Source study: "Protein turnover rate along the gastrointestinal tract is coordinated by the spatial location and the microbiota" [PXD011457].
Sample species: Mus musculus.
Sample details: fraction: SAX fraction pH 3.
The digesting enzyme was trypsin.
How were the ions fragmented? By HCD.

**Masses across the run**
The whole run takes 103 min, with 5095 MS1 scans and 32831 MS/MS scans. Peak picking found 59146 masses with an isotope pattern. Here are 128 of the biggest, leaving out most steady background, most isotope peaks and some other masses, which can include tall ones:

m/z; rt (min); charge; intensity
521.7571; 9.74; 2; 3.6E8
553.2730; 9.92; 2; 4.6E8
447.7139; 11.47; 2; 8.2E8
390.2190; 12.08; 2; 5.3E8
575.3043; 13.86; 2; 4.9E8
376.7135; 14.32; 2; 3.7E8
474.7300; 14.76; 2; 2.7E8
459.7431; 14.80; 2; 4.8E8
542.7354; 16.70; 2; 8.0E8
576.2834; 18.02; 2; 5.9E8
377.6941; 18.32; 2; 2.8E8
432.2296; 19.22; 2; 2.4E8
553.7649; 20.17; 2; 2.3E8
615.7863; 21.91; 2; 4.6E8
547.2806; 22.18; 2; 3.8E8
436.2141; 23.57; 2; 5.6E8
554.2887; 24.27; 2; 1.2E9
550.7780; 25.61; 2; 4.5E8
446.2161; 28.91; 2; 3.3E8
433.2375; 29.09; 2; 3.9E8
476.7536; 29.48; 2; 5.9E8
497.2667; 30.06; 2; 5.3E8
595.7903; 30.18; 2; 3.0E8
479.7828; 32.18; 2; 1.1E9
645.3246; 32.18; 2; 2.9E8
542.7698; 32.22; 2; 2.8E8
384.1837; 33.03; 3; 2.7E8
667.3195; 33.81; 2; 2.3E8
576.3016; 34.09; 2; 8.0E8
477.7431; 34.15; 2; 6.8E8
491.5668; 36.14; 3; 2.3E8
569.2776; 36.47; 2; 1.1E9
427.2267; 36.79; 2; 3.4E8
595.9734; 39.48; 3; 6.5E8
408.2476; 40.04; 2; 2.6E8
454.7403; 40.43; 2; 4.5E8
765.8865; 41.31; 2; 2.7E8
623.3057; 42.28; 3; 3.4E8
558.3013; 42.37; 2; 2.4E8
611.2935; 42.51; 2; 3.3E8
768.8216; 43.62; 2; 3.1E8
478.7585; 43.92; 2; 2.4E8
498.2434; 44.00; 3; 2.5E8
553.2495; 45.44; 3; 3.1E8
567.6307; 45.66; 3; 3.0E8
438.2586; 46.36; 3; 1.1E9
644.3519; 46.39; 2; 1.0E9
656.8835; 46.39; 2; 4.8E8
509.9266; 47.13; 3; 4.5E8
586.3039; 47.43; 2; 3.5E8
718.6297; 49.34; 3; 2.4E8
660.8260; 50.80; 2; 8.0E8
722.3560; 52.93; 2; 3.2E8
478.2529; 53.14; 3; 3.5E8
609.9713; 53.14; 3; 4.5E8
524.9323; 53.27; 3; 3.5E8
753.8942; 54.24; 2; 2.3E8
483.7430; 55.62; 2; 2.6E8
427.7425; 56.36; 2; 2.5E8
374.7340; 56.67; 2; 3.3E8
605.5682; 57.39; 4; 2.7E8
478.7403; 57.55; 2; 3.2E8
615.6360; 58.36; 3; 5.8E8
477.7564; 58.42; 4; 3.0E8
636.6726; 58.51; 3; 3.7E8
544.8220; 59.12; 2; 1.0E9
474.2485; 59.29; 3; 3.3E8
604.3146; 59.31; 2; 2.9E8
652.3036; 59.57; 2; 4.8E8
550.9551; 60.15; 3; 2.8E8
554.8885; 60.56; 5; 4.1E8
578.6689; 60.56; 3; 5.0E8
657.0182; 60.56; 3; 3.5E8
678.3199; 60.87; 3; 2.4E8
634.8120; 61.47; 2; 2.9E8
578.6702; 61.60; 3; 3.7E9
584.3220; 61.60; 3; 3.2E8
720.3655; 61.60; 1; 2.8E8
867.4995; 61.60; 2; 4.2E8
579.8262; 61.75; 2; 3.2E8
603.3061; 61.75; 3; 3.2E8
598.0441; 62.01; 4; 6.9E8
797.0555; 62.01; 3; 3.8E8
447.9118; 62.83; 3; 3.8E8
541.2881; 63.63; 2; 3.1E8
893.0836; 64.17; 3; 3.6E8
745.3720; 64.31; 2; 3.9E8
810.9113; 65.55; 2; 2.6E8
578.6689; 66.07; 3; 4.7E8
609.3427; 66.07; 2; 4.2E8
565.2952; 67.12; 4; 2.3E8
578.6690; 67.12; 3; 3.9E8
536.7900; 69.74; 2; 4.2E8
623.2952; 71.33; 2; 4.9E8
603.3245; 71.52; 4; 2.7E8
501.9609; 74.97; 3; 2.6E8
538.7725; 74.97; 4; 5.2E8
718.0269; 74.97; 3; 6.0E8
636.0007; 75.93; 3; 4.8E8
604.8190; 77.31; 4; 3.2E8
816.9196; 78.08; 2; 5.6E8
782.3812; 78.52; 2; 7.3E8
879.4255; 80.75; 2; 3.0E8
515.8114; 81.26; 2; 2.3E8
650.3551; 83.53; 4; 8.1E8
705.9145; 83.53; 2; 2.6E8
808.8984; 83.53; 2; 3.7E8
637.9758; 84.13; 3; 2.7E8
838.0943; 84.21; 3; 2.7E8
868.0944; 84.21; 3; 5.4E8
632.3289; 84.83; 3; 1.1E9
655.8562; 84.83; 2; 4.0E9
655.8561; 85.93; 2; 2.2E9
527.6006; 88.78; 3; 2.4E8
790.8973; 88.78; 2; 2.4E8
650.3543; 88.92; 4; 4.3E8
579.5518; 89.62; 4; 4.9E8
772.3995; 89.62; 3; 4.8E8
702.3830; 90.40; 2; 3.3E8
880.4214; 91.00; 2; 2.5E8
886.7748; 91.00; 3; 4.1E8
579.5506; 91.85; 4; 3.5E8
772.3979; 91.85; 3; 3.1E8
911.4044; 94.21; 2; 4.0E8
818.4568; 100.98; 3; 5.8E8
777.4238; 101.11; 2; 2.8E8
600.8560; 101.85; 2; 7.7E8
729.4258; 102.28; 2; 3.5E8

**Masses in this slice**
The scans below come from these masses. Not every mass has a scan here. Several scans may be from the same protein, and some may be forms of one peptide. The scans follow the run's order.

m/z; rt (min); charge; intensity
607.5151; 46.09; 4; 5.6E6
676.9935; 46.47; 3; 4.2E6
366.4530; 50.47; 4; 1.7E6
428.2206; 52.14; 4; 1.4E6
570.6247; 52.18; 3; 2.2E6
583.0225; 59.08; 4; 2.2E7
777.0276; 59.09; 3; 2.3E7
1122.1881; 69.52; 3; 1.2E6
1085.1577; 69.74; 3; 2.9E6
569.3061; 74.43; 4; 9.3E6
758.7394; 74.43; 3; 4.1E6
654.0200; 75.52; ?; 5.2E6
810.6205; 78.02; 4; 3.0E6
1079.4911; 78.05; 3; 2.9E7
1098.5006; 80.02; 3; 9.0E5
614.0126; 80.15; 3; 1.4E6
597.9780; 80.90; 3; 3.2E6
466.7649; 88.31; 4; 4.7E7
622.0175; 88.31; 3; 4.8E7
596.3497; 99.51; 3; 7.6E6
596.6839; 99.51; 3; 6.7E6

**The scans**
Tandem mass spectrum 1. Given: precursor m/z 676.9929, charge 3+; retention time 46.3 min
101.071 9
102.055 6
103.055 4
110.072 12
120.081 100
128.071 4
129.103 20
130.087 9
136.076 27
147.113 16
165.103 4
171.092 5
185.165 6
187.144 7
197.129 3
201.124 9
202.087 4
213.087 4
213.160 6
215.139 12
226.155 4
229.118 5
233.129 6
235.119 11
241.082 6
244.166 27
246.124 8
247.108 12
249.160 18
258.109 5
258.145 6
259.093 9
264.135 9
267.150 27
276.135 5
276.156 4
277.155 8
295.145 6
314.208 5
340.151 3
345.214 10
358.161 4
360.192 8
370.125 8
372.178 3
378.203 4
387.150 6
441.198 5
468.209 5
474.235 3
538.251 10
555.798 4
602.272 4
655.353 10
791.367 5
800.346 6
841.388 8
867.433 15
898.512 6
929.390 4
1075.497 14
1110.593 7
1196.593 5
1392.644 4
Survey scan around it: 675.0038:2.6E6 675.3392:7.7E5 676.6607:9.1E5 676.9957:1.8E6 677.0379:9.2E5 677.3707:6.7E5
Match: unknown

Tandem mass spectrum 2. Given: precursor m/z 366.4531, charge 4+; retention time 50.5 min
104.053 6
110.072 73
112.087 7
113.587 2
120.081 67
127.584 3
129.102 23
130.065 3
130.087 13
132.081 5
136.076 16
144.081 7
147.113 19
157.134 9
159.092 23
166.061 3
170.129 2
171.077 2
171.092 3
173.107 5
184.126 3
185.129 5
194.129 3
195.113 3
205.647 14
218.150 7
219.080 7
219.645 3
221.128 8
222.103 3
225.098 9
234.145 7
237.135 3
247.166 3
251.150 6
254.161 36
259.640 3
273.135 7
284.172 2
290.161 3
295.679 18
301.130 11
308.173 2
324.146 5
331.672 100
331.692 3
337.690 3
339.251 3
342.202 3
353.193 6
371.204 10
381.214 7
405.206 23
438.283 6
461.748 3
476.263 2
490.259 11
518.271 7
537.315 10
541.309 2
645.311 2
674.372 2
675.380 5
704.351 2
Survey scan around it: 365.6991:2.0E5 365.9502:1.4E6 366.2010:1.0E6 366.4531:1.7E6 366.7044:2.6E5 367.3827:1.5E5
Match: RRFSDFLGLHSK, probability 99%
Peak annotations: 147.113 [y1 +K], 234.145 [y2 +S], 371.204 [y3 +H], 541.309 [y5 +GL], 331.672 [b5²⁺], 405.206 [b6²⁺ +F], 461.748 [b7²⁺ +L], 490.259 [b8²⁺ +G], 129.102 [y1-H2O], 130.087 [y1-NH3], 353.193 [y3-H2O], 645.311 [b5-NH3], 225.098 [internal HS], 251.150 [internal LH], 308.173 [internal GLH], 110.072 [immonium H], 112.087 [immonium R-NH3], 120.081 [immonium F]

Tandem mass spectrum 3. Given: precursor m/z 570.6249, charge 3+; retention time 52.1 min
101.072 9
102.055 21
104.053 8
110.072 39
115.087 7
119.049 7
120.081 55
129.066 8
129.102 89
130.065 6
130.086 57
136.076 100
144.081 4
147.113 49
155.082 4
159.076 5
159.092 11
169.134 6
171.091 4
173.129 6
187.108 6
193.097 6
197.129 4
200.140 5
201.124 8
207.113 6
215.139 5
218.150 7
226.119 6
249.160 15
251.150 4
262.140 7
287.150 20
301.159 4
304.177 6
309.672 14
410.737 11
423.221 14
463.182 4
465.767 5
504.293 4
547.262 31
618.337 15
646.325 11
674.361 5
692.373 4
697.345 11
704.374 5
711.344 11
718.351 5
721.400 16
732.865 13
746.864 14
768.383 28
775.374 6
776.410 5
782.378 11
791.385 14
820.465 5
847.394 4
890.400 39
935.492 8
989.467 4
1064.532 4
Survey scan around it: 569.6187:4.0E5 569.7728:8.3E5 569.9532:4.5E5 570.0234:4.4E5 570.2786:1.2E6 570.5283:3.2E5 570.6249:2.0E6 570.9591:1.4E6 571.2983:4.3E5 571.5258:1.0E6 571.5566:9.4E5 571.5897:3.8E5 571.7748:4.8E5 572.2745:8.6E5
Match: FRENVEDVFREAAK, probability 99%
Peak annotations: 147.113 [y1 +K], 218.150 [y2 +A], 721.400 [y6], 820.465 [y7 +V], 410.737 [y7²⁺], 935.492 [y8 +D], 1064.532 [y9 +E], 304.177 [b2 +FR], 547.262 [b4 +EN], 646.325 [b5 +V], 775.374 [b6 +E], 890.400 [b7 +D], 989.467 [b8 +V], 711.344 [b11²⁺ +FRE], 746.864 [b12²⁺ +A], 782.378 [b13²⁺ +A], 129.102 [y1-H2O], 130.086 [y1-NH3], 200.140 [y2-H2O], 201.124 [y2-NH3], 704.374 [y6-NH3], 287.150 [b2-NH3], 144.081 [b2-NH3²⁺], 618.337 [a5], 102.055 [immonium E], 120.081 [immonium F]

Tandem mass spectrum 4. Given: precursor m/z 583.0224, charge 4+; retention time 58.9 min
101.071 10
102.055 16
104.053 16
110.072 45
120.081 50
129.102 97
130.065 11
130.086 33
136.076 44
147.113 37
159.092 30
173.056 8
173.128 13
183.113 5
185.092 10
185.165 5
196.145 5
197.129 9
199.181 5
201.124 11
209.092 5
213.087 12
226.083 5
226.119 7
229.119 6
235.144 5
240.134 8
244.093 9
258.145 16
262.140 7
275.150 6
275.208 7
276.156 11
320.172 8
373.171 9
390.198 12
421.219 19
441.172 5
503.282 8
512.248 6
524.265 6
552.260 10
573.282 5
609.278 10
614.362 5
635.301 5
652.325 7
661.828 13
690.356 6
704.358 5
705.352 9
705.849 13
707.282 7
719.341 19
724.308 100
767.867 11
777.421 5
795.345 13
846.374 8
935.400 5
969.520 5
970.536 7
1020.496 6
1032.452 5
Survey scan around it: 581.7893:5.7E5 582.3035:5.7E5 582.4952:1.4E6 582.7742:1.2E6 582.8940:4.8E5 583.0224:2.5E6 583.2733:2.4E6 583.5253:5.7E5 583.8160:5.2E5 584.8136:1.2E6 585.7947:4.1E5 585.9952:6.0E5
Match: RYTMGDAPDFDRSQWLNEK, probability 99%
Peak annotations: 147.113 [y1 +K], 276.156 [y2 +E], 390.198 [y3 +N], 503.282 [y4 +L], 661.828 [y10²⁺], 719.341 [y11²⁺ +D], 767.867 [y12²⁺ +P], 512.248 [y12³⁺], 320.172 [b2 +RY], 421.219 [b3 +T], 552.260 [b4 +M], 609.278 [b5 +G], 724.308 [b6 +D], 795.345 [b7 +A], 129.102 [y1-H2O], 130.086 [y1-NH3], 258.145 [y2-H2O], 373.171 [y3-NH3], 707.282 [b6-NH3], 524.265 [a4], 173.056 [internal GD], 185.092 [internal PD-CO], 213.087 [internal PD], 226.083 [internal NE-H2O], 244.093 [internal NE], 101.071 [immonium Q], 102.055 [immonium E], 104.053 [immonium M], 120.081 [immonium F], 136.076 [immonium Y], 159.092 [immonium W]

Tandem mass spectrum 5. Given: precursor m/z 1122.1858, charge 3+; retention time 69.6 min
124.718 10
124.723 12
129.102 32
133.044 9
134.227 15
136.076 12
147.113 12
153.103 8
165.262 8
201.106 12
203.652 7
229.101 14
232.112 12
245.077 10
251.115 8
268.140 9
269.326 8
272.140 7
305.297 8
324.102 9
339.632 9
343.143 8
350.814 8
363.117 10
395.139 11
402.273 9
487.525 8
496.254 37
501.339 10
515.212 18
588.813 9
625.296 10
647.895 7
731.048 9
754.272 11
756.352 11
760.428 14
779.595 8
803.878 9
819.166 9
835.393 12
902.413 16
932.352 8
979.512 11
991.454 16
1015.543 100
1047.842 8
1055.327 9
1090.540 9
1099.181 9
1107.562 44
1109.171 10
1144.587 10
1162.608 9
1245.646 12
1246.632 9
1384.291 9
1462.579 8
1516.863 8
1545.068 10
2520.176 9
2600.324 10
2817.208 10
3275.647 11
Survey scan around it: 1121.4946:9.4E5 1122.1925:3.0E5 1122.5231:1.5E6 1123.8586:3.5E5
Match: KYLGRMTEQPMMC[+57.0215]AYC[+57.0215]VTEPSAGSDVAAIK, probability 90%
Peak annotations: 147.113 [y1 +K], 402.273 [y4 +AAI], 501.339 [y5 +V], 760.428 [y8 +GSD], 1015.543 [y11 +PSA], 1144.587 [y12 +E], 1245.646 [y13 +T], 979.512 [b8], 1107.562 [b9 +Q], 129.102 [y1-H2O], 1090.540 [b9-NH3], 363.117 [internal MC[+57.0215]A], 395.139 [internal C[+57.0215]AY], 515.212 [internal PSAGSD], 754.272 [internal PMMC[+57.0215]AY], 133.044 [immonium C(cam)], 136.076 [immonium Y]

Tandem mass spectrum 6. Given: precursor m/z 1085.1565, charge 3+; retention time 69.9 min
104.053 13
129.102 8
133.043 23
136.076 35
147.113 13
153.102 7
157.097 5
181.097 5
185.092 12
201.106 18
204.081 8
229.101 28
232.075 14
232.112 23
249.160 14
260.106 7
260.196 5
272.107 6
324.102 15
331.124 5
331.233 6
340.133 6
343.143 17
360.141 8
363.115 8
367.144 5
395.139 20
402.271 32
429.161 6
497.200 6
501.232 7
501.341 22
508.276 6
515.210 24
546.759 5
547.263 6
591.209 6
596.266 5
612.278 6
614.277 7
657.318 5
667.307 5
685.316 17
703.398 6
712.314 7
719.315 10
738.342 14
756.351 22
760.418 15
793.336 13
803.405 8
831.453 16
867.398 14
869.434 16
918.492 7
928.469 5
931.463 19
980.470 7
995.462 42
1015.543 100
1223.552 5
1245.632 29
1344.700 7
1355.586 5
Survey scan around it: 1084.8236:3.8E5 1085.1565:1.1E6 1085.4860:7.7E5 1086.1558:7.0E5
Match: YLGRM[+15.9949]TEQPMMC[+57.0215]AYC[+57.0215]VTEPSAGSDVAAIK selected as M+1, probability 99%
Peak annotations: 147.113 [y1 +K], 260.196 [y2 +I], 331.233 [y3 +A], 402.271 [y4 +A], 501.341 [y5 +V], 703.398 [y7 +SD], 760.418 [y8 +G], 831.453 [y9 +A], 918.492 [y10 +S], 1015.543 [y11 +P], 508.276 [y11²⁺], 1245.632 [y13 +TE], 1344.700 [y14 +V], 867.398 [b7], 995.462 [b8 +Q], 546.759 [b9²⁺ +P], 1223.552 [b10 +M], 612.278 [b10²⁺], 793.336 [b13²⁺ +MC[+57.0215]A], 129.102 [y1-H2O], 803.405 [b7-CH4SO], 931.463 [b8-CH4SO], 249.160 [a2], 157.097 [internal PS-CO], 185.092 [internal PS], 201.106 [internal PM-CO], 204.081 [internal C[+57.0215]A-CO], 229.101 [internal PM], 232.075 [internal C[+57.0215]A], 232.112 [internal C[+57.0215]V-CO], 260.106 [internal C[+57.0215]V], 324.102 [internal YC[+57.0215]], 331.124 [internal AGSD], 360.141 [internal PMM], 363.115 [internal MC[+57.0215]A], 395.139 [internal C[+57.0215]AY], 515.210 [internal PSAGSD], 591.209 [internal PMMC[+57.0215]A], 104.053 [immonium M], 133.043 [immonium C(cam)], 136.076 [immonium Y], 547.263 [b9²⁺ M+1]

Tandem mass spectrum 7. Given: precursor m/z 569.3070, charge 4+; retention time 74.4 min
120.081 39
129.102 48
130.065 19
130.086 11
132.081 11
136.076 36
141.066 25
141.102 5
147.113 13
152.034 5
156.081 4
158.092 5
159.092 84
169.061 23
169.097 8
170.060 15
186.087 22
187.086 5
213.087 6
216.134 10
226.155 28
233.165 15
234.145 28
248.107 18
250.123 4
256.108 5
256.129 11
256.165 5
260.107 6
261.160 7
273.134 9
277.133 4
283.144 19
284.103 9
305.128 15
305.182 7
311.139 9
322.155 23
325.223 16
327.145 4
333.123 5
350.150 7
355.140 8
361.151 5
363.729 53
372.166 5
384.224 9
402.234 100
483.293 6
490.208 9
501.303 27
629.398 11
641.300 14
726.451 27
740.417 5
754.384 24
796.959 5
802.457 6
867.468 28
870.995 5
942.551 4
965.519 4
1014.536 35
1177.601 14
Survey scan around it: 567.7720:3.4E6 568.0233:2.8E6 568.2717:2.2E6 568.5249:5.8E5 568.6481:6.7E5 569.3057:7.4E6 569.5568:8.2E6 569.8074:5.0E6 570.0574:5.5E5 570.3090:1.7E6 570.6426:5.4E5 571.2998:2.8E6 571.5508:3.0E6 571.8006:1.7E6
Match: ANWYFLLARSNPDPKVPASK, probability 99%
Peak annotations: 147.113 [y1 +K], 234.145 [y2 +S], 305.182 [y3 +A], 402.234 [y4 +P], 501.303 [y5 +V], 629.398 [y6 +K], 726.451 [y7 +P], 363.729 [y7²⁺], 740.417 [y14²⁺], 796.959 [y15²⁺ +L], 186.087 [b2 +AN], 372.166 [b3 +W], 129.102 [y1-H2O], 130.086 [y1-NH3], 216.134 [y2-H2O], 384.224 [y4-H2O], 483.293 [y5-H2O], 169.061 [b2-NH3], 355.140 [b3-NH3], 158.092 [a2], 141.102 [internal PA-CO], 169.097 [internal PA], 213.087 [internal PD], 226.155 [internal PK], 233.165 [internal FL-CO], 256.129 [internal PAS], 261.160 [internal FL], 283.144 [internal YF-CO], 311.139 [internal YF], 322.155 [internal WY-CO], 325.223 [internal PKV], 350.150 [internal WY], 120.081 [immonium F], 136.076 [immonium Y], 159.092 [immonium W]

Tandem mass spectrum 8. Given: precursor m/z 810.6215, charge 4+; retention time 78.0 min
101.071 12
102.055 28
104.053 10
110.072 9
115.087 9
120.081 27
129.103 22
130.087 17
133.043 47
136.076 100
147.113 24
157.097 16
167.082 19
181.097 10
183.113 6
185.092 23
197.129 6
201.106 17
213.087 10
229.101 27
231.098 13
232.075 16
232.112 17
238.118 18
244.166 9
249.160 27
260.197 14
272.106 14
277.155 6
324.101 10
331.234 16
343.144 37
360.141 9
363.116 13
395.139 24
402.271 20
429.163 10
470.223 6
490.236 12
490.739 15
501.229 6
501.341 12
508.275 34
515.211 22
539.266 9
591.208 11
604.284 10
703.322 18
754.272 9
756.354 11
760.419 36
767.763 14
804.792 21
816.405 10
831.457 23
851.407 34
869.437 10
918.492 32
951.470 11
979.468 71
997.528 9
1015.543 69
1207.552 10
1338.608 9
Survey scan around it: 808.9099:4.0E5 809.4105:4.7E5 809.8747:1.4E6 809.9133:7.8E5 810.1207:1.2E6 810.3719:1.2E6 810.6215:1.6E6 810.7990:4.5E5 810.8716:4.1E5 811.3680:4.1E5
Match: YLGRMTEQPMMC[+57.0215]AYC[+57.0215]VTEPSAGSDVAAIK selected as M+3, probability 99%
Peak annotations: 147.113 [y1 +K], 260.197 [y2 +I], 331.234 [y3 +A], 402.271 [y4 +A], 501.341 [y5 +V], 760.419 [y8 +GSD], 831.457 [y9 +A], 918.492 [y10 +S], 1015.543 [y11 +P], 508.275 [y11²⁺], 277.155 [b2 +YL], 851.407 [b7], 979.468 [b8 +Q], 490.236 [b8²⁺], 1207.552 [b10 +PM], 604.284 [b10²⁺], 1338.608 [b11 +M], 129.103 [y1-H2O], 130.087 [y1-NH3], 997.528 [y11-H2O], 249.160 [a2], 951.470 [a8], 157.097 [internal PS-CO], 167.082 [internal PS-H2O], 185.092 [internal PS], 201.106 [internal PM-CO], 213.087 [internal TE-H2O], 229.101 [internal PM], 231.098 [internal TE], 232.075 [internal C[+57.0215]A], 324.101 [internal YC[+57.0215]], 360.141 [internal PMM], 363.116 [internal MC[+57.0215]A], 395.139 [internal C[+57.0215]AY], 515.211 [internal PSAGSD], 591.208 [internal PMMC[+57.0215]A], 754.272 [internal PMMC[+57.0215]AY], 101.071 [immonium Q], 102.055 [immonium E], 104.053 [immonium M], 133.043 [immonium C(cam)], 136.076 [immonium Y], 490.739 [b8²⁺ M+1]

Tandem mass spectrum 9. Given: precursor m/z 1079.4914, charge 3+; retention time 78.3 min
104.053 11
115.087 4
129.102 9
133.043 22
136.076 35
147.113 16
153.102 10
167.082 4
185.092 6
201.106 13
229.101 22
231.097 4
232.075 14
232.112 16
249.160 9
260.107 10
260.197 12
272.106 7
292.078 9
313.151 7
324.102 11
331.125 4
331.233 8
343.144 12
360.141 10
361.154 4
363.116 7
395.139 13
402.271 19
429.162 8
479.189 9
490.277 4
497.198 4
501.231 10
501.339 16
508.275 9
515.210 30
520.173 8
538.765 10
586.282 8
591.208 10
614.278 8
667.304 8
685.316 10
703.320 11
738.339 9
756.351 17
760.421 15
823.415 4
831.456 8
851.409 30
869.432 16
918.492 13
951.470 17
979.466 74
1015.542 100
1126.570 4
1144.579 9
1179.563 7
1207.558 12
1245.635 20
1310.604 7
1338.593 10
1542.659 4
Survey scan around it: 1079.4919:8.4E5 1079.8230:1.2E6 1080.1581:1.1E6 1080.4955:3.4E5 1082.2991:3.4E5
Relative to scan 5, the neutral mass is about 128.08 Da lighter. The peaks in common include that scan's y1, y4, y5, y8, y11, y12 and y13. Shifted by that mass: that scan's b8 to 851.409 (b7 here), b9 to 979.466 (b8 here).
Match: YLGRMTEQPMMC[+57.0215]AYC[+57.0215]VTEPSAGSDVAAIK, probability 99%
Peak annotations: 147.113 [y1 +K], 260.197 [y2 +I], 331.233 [y3 +A], 402.271 [y4 +A], 501.339 [y5 +V], 760.421 [y8 +GSD], 831.456 [y9 +A], 918.492 [y10 +S], 1015.542 [y11 +P], 508.275 [y11²⁺], 1144.579 [y12 +E], 1245.635 [y13 +T], 490.277 [b4], 851.409 [b7 +MTE], 979.466 [b8 +Q], 538.765 [b9²⁺ +P], 1207.558 [b10 +M], 1338.593 [b11 +M], 129.102 [y1-H2O], 1126.570 [y12-H2O], 249.160 [a2], 823.415 [a7], 951.470 [a8], 1179.563 [a10], 1310.604 [a11], 167.082 [internal PS-H2O], 185.092 [internal PS], 201.106 [internal PM-CO], 229.101 [internal PM], 231.097 [internal TE], 232.075 [internal C[+57.0215]A], 232.112 [internal C[+57.0215]V-CO], 260.107 [internal C[+57.0215]V], 292.078 [internal MC[+57.0215]], 313.151 [internal PSAG], 324.102 [internal YC[+57.0215]], 331.125 [internal AGSD], 343.144 [internal C[+57.0215]VT-H2O], 360.141 [internal PMM], 361.154 [internal C[+57.0215]VT], 363.116 [internal MC[+57.0215]A], 395.139 [internal C[+57.0215]AY], 515.210 [internal PSAGSD], 520.173 [internal PMMC[+57.0215]], 591.208 [internal PMMC[+57.0215]A], 104.053 [immonium M], 133.043 [immonium C(cam)], 136.076 [immonium Y]

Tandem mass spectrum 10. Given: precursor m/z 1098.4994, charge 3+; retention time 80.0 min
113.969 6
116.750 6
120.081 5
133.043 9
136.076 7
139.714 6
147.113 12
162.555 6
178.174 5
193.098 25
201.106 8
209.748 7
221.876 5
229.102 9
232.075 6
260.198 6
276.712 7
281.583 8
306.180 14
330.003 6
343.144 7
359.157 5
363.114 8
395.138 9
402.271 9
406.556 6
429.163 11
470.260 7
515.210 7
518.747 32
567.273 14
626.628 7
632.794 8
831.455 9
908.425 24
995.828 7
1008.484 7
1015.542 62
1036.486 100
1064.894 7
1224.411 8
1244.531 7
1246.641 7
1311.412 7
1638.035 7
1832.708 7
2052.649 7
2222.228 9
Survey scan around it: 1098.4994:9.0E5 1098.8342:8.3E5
Match: [+57.0215]-YLGRMTEQPMMC[+57.0215]AYC[+57.0215]VTEPSAGSDVAAIK, probability 35%
Peak annotations: 147.113 [y1 +K], 260.198 [y2 +I], 402.271 [y4 +AA], 831.455 [y9], 1015.542 [y11 +PS], 908.425 [b7], 1036.486 [b8 +Q], 518.747 [b8²⁺], 567.273 [b9²⁺ +P], 632.794 [b10²⁺ +M], 193.098 [a1], 306.180 [a2], 201.106 [internal PM-CO], 229.102 [internal PM], 232.075 [internal C[+57.0215]A], 359.157 [internal TEQ], 363.114 [internal MC[+57.0215]A], 395.138 [internal C[+57.0215]AY], 515.210 [internal PSAGSD], 133.043 [immonium C(cam)], 136.076 [immonium Y]

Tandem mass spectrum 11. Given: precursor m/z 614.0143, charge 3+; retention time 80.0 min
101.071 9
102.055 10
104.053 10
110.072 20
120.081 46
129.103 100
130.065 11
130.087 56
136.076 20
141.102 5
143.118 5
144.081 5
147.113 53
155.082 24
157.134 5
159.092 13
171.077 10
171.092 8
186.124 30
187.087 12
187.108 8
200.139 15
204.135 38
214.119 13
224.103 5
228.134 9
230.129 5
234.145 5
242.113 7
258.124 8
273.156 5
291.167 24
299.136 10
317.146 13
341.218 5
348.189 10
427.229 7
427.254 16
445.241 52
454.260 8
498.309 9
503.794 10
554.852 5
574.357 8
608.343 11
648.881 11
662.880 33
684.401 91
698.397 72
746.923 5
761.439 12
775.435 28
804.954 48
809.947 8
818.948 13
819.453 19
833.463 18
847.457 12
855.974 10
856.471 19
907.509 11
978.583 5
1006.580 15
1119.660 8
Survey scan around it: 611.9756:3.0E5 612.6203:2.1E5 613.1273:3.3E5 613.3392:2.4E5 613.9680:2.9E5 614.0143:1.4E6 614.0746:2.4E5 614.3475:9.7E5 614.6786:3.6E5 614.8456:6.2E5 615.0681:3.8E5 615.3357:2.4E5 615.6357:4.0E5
Match: [+42.0106]-GASGRLLRAVIMGAPGSGK, probability 90%
Peak annotations: 147.113 [y1 +K], 204.135 [y2 +G], 291.167 [y3 +S], 348.189 [y4 +G], 445.241 [y5 +P], 171.077 [b2 +[+42.0106]-GA], 427.254 [b8²⁺], 662.880 [b13²⁺], 698.397 [b14²⁺ +A], 746.923 [b15²⁺ +P], 775.435 [b16²⁺ +G], 818.948 [b17²⁺ +S], 847.457 [b18²⁺ +G], 129.103 [y1-H2O], 130.087 [y1-NH3], 186.124 [y2-H2O], 187.108 [y2-NH3], 273.156 [y3-H2O], 427.229 [y5-H2O], 214.119 [y5-H2O²⁺], 907.509 [b9-NH3], 454.260 [b9-NH3²⁺], 1006.580 [b10-NH3], 503.794 [b10-NH3²⁺], 1119.660 [b11-NH3], 809.947 [b17-H2O²⁺], 608.343 [prec-NH3³⁺], 155.082 [internal PG], 224.103 [internal PGS-H2O], 242.113 [internal PGS], 299.136 [internal PGSG], 104.053 [immonium M], 819.453 [b17²⁺ M+1]

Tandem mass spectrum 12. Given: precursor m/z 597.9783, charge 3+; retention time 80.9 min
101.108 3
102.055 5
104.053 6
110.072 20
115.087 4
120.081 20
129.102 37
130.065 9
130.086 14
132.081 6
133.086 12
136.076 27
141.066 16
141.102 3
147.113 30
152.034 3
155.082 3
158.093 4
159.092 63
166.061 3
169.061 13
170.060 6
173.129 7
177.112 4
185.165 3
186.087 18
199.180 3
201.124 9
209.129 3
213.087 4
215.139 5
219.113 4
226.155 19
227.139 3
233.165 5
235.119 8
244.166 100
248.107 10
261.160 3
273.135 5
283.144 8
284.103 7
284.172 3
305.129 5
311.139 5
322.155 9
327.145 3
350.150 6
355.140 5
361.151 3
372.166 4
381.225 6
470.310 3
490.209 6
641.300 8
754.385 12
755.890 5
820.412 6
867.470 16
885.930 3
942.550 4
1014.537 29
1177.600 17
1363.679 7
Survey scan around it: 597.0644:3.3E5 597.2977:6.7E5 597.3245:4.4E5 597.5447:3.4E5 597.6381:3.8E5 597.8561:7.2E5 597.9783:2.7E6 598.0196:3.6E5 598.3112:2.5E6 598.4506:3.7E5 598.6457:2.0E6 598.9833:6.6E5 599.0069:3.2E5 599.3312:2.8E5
Against scan 7, this peptide measures about 482.29 Da lighter. The peaks in common include scan 7's b2, b3 and y1. Moved by the same mass: scan 7's y7 to 244.166 (y2 here).
Match: ANWYFLLARSNPDPK, probability 90%
Peak annotations: 147.113 [y1 +K], 244.166 [y2 +P], 186.087 [b2 +AN], 372.166 [b3 +W], 129.102 [y1-H2O], 130.086 [y1-NH3], 226.155 [y2-H2O], 227.139 [y2-NH3], 169.061 [b2-NH3], 355.140 [b3-NH3], 158.093 [a2], 213.087 [internal PD], 233.165 [internal FL-CO], 261.160 [internal FL], 283.144 [internal YF-CO], 311.139 [internal YF], 322.155 [internal WY-CO], 350.150 [internal WY], 101.108 [immonium K], 120.081 [immonium F], 136.076 [immonium Y], 159.092 [immonium W]

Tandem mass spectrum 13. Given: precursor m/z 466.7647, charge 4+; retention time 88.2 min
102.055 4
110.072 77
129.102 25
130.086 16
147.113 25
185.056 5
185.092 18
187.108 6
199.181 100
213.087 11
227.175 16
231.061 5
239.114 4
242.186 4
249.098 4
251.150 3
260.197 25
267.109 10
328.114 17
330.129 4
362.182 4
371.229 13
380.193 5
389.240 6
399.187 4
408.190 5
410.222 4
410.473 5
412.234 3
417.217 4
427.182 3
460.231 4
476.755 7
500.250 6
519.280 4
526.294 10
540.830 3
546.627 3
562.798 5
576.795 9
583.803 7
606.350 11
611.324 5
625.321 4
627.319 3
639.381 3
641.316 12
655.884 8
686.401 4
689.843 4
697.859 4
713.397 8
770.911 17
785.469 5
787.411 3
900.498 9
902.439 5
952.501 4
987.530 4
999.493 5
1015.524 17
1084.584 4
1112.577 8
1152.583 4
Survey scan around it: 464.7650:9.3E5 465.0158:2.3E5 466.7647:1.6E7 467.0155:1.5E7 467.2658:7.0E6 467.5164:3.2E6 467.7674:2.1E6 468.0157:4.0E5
Match: LIPDDVMTRLALHELK, probability 99%
Peak annotations: 147.113 [y1 +K], 260.197 [y2 +L], 389.240 [y3 +E], 526.294 [y4 +H], 639.381 [y5 +L], 540.830 [y9²⁺], 606.350 [y10²⁺ +M], 655.884 [y11²⁺ +V], 713.397 [y12²⁺ +D], 770.911 [y13²⁺ +D], 546.627 [y14³⁺ +P], 410.222 [y14⁴⁺], 227.175 [b2 +LI], 129.102 [y1-H2O], 130.086 [y1-NH3], 242.186 [y2-H2O], 371.229 [y3-H2O], 199.181 [a2], 185.092 [internal PD-CO], 213.087 [internal PD], 231.061 [internal DD], 239.114 [internal HE-CO], 249.098 [internal HE-H2O], 251.150 [internal LH], 267.109 [internal HE], 328.114 [internal PDD], 330.129 [internal DDV], 362.182 [internal LHE-H2O], 380.193 [internal LHE], 427.182 [internal PDDV], 102.055 [immonium E], 110.072 [immonium H], 410.473 [y14⁴⁺ M+1]

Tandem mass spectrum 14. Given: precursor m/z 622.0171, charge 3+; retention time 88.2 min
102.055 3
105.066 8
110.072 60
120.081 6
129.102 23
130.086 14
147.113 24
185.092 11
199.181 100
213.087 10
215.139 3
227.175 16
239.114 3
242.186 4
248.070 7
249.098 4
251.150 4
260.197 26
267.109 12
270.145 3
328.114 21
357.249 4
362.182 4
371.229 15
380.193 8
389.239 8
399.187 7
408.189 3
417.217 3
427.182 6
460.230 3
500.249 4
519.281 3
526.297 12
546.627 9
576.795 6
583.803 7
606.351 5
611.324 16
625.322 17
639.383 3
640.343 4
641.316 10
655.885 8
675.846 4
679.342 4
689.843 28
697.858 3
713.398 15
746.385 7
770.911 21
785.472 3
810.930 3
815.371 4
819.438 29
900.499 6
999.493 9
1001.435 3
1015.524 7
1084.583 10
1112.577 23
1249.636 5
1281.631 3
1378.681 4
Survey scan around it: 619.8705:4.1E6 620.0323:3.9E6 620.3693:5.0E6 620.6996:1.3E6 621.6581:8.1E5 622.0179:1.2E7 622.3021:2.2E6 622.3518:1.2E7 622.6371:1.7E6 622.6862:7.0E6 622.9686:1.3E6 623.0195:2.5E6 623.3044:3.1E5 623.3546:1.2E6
The same neutral mass as scan 13, in a different charge state and at about the same time. The peaks in common include scan 13's y3, y4, y5, y10²⁺, y11²⁺, y12²⁺, y13²⁺ and y14³⁺.
Match: LIPDDVMTRLALHELK, probability 99%
Peak annotations: 147.113 [y1 +K], 260.197 [y2 +L], 389.239 [y3 +E], 526.297 [y4 +H], 639.383 [y5 +L], 606.351 [y10²⁺], 655.885 [y11²⁺ +V], 713.398 [y12²⁺ +D], 770.911 [y13²⁺ +D], 819.438 [y14²⁺ +P], 546.627 [y14³⁺], 227.175 [b2 +LI], 129.102 [y1-H2O], 130.086 [y1-NH3], 242.186 [y2-H2O], 371.229 [y3-H2O], 810.930 [y14-NH3²⁺], 199.181 [a2], 185.092 [internal PD-CO], 213.087 [internal PD], 239.114 [internal HE-CO], 249.098 [internal HE-H2O], 251.150 [internal LH], 267.109 [internal HE], 328.114 [internal PDD], 362.182 [internal LHE-H2O], 380.193 [internal LHE], 427.182 [internal PDDV], 102.055 [immonium E], 110.072 [immonium H]

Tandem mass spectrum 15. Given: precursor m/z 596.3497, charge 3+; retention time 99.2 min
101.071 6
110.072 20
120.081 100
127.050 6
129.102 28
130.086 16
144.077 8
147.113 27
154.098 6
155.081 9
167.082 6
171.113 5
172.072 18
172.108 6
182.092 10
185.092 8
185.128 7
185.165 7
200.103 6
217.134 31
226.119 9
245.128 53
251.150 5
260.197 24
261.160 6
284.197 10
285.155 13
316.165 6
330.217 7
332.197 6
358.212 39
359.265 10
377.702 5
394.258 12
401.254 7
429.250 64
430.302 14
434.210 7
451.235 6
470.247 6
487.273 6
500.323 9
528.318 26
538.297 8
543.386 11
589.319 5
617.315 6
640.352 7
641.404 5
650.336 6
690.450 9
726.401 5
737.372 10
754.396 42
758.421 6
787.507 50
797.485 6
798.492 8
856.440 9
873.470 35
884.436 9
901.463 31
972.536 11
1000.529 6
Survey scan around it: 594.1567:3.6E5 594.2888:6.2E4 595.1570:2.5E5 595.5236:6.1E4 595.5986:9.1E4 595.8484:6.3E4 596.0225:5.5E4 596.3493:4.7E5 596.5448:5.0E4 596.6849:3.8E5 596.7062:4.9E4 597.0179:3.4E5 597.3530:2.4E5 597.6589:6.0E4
Match: NGLQRANFVPFIAVLK, probability 99%
Peak annotations: 147.113 [y1 +K], 260.197 [y2 +L], 359.265 [y3 +V], 430.302 [y4 +A], 543.386 [y5 +I], 690.450 [y6 +F], 787.507 [y7 +P], 394.258 [y7²⁺], 172.072 [b2 +NG], 285.155 [b3 +L], 640.352 [b6 +QRA], 754.396 [b7 +N], 377.702 [b7²⁺], 901.463 [b8 +F], 451.235 [b8²⁺], 1000.529 [b9 +V], 129.102 [y1-H2O], 130.086 [y1-NH3], 737.372 [b7-NH3], 884.436 [b8-NH3], 144.077 [a2], 726.401 [a7], 873.470 [a8], 972.536 [a9], 171.113 [internal GL], 185.128 [internal IA], 217.134 [internal PF-CO], 245.128 [internal PF], 261.160 [internal FI], 284.197 [internal IAV], 332.197 [internal FIA], 358.212 [internal PFI], 429.250 [internal PFIA], 470.247 [internal QRAN], 528.318 [internal PFIAV], 641.404 [internal PFIAVL], 101.071 [immonium Q], 120.081 [immonium F]

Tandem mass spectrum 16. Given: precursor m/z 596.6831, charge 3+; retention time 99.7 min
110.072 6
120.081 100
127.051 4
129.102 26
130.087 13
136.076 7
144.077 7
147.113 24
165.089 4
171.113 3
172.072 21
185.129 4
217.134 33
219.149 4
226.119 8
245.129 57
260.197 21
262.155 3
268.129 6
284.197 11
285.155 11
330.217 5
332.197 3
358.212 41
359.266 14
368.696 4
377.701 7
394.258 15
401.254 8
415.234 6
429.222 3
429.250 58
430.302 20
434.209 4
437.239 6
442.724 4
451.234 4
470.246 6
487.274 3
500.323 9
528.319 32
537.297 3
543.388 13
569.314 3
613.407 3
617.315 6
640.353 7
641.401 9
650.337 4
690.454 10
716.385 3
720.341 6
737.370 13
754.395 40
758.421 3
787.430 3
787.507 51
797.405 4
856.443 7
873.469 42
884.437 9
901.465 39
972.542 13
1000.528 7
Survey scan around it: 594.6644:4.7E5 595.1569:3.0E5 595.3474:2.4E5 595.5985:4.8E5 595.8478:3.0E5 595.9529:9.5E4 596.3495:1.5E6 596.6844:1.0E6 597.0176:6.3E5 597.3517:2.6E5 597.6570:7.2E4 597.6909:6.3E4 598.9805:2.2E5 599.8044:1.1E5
Match: NGLQRANFVPFIAVLK selected as M+1, probability 99%
Peak annotations: 147.113 [y1 +K], 260.197 [y2 +L], 359.266 [y3 +V], 430.302 [y4 +A], 543.388 [y5 +I], 690.454 [y6 +F], 787.507 [y7 +P], 394.258 [y7²⁺], 172.072 [b2 +NG], 285.155 [b3 +L], 569.314 [b5 +QR], 640.353 [b6 +A], 754.395 [b7 +N], 377.701 [b7²⁺], 901.465 [b8 +F], 451.234 [b8²⁺], 1000.528 [b9 +V], 129.102 [y1-H2O], 130.087 [y1-NH3], 268.129 [b3-NH3], 737.370 [b7-NH3], 368.696 [b7-H2O²⁺], 884.437 [b8-NH3], 442.724 [b8-NH3²⁺], 144.077 [a2], 873.469 [a8], 972.542 [a9], 171.113 [internal GL], 185.129 [internal IA], 217.134 [internal PF-CO], 245.129 [internal PF], 284.197 [internal IAV], 332.197 [internal FIA], 358.212 [internal PFI], 429.250 [internal PFIA], 470.246 [internal QRAN], 528.319 [internal PFIAV], 641.401 [internal PFIAVL], 120.081 [immonium F]

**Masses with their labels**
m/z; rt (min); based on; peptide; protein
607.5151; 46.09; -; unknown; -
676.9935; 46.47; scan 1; unknown; -
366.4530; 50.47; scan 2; RRFSDFLGLHSK; Snx2
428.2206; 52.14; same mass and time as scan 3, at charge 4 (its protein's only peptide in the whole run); FRENVEDVFREAAK; Rhof (rests on one peptide)
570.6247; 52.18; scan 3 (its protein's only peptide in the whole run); FRENVEDVFREAAK; Rhof (rests on one peptide)
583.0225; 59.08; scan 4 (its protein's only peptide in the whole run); RYTMGDAPDFDRSQWLNEK; Gstm1 (rests on one peptide)
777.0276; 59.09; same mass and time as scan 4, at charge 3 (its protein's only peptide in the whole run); RYTMGDAPDFDRSQWLNEK; Gstm1 (rests on one peptide)
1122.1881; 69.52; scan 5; KYLGRMTEQPMMC[+57.0215]AYC[+57.0215]VTEPSAGSDVAAIK; Acadm
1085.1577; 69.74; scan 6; YLGRM[+15.9949]TEQPMMC[+57.0215]AYC[+57.0215]VTEPSAGSDVAAIK selected as M+1; Acadm
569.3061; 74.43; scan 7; ANWYFLLARSNPDPKVPASK; Acadm
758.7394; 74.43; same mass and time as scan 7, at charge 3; ANWYFLLARSNPDPKVPASK; Acadm
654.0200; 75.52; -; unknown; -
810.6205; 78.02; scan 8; YLGRMTEQPMMC[+57.0215]AYC[+57.0215]VTEPSAGSDVAAIK selected as M+3; Acadm
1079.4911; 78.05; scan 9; YLGRMTEQPMMC[+57.0215]AYC[+57.0215]VTEPSAGSDVAAIK; Acadm
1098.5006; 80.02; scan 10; [+57.0215]-YLGRMTEQPMMC[+57.0215]AYC[+57.0215]VTEPSAGSDVAAIK (only a guess); Acadm, if the peptide is right
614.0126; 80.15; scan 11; [+42.0106]-GASGRLLRAVIMGAPGSGK; Ak3
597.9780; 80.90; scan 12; ANWYFLLARSNPDPK; Acadm
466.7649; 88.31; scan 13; LIPDDVMTRLALHELK; Ak3
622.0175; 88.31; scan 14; LIPDDVMTRLALHELK; Ak3
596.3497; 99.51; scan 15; NGLQRANFVPFIAVLK; Afg1l
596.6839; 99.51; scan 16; NGLQRANFVPFIAVLK selected as M+1; Afg1l

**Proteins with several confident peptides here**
- Scans 5, 6, 7, 8, 9 and 12: 4 peptides of Medium-chain specific acyl-CoA dehydrogenase, mitochondrial (Acadm, P45952). These scans cover residues 144-173 and 198-217 of its 421 residues. Scan 10 may belong here too.
- Scans 11, 13 and 14: 2 peptides of GTP:AMP phosphotransferase AK3, mitochondrial (Ak3, Q9WTP7). These scans cover residues 2-20 and 65-80 of its 227 residues.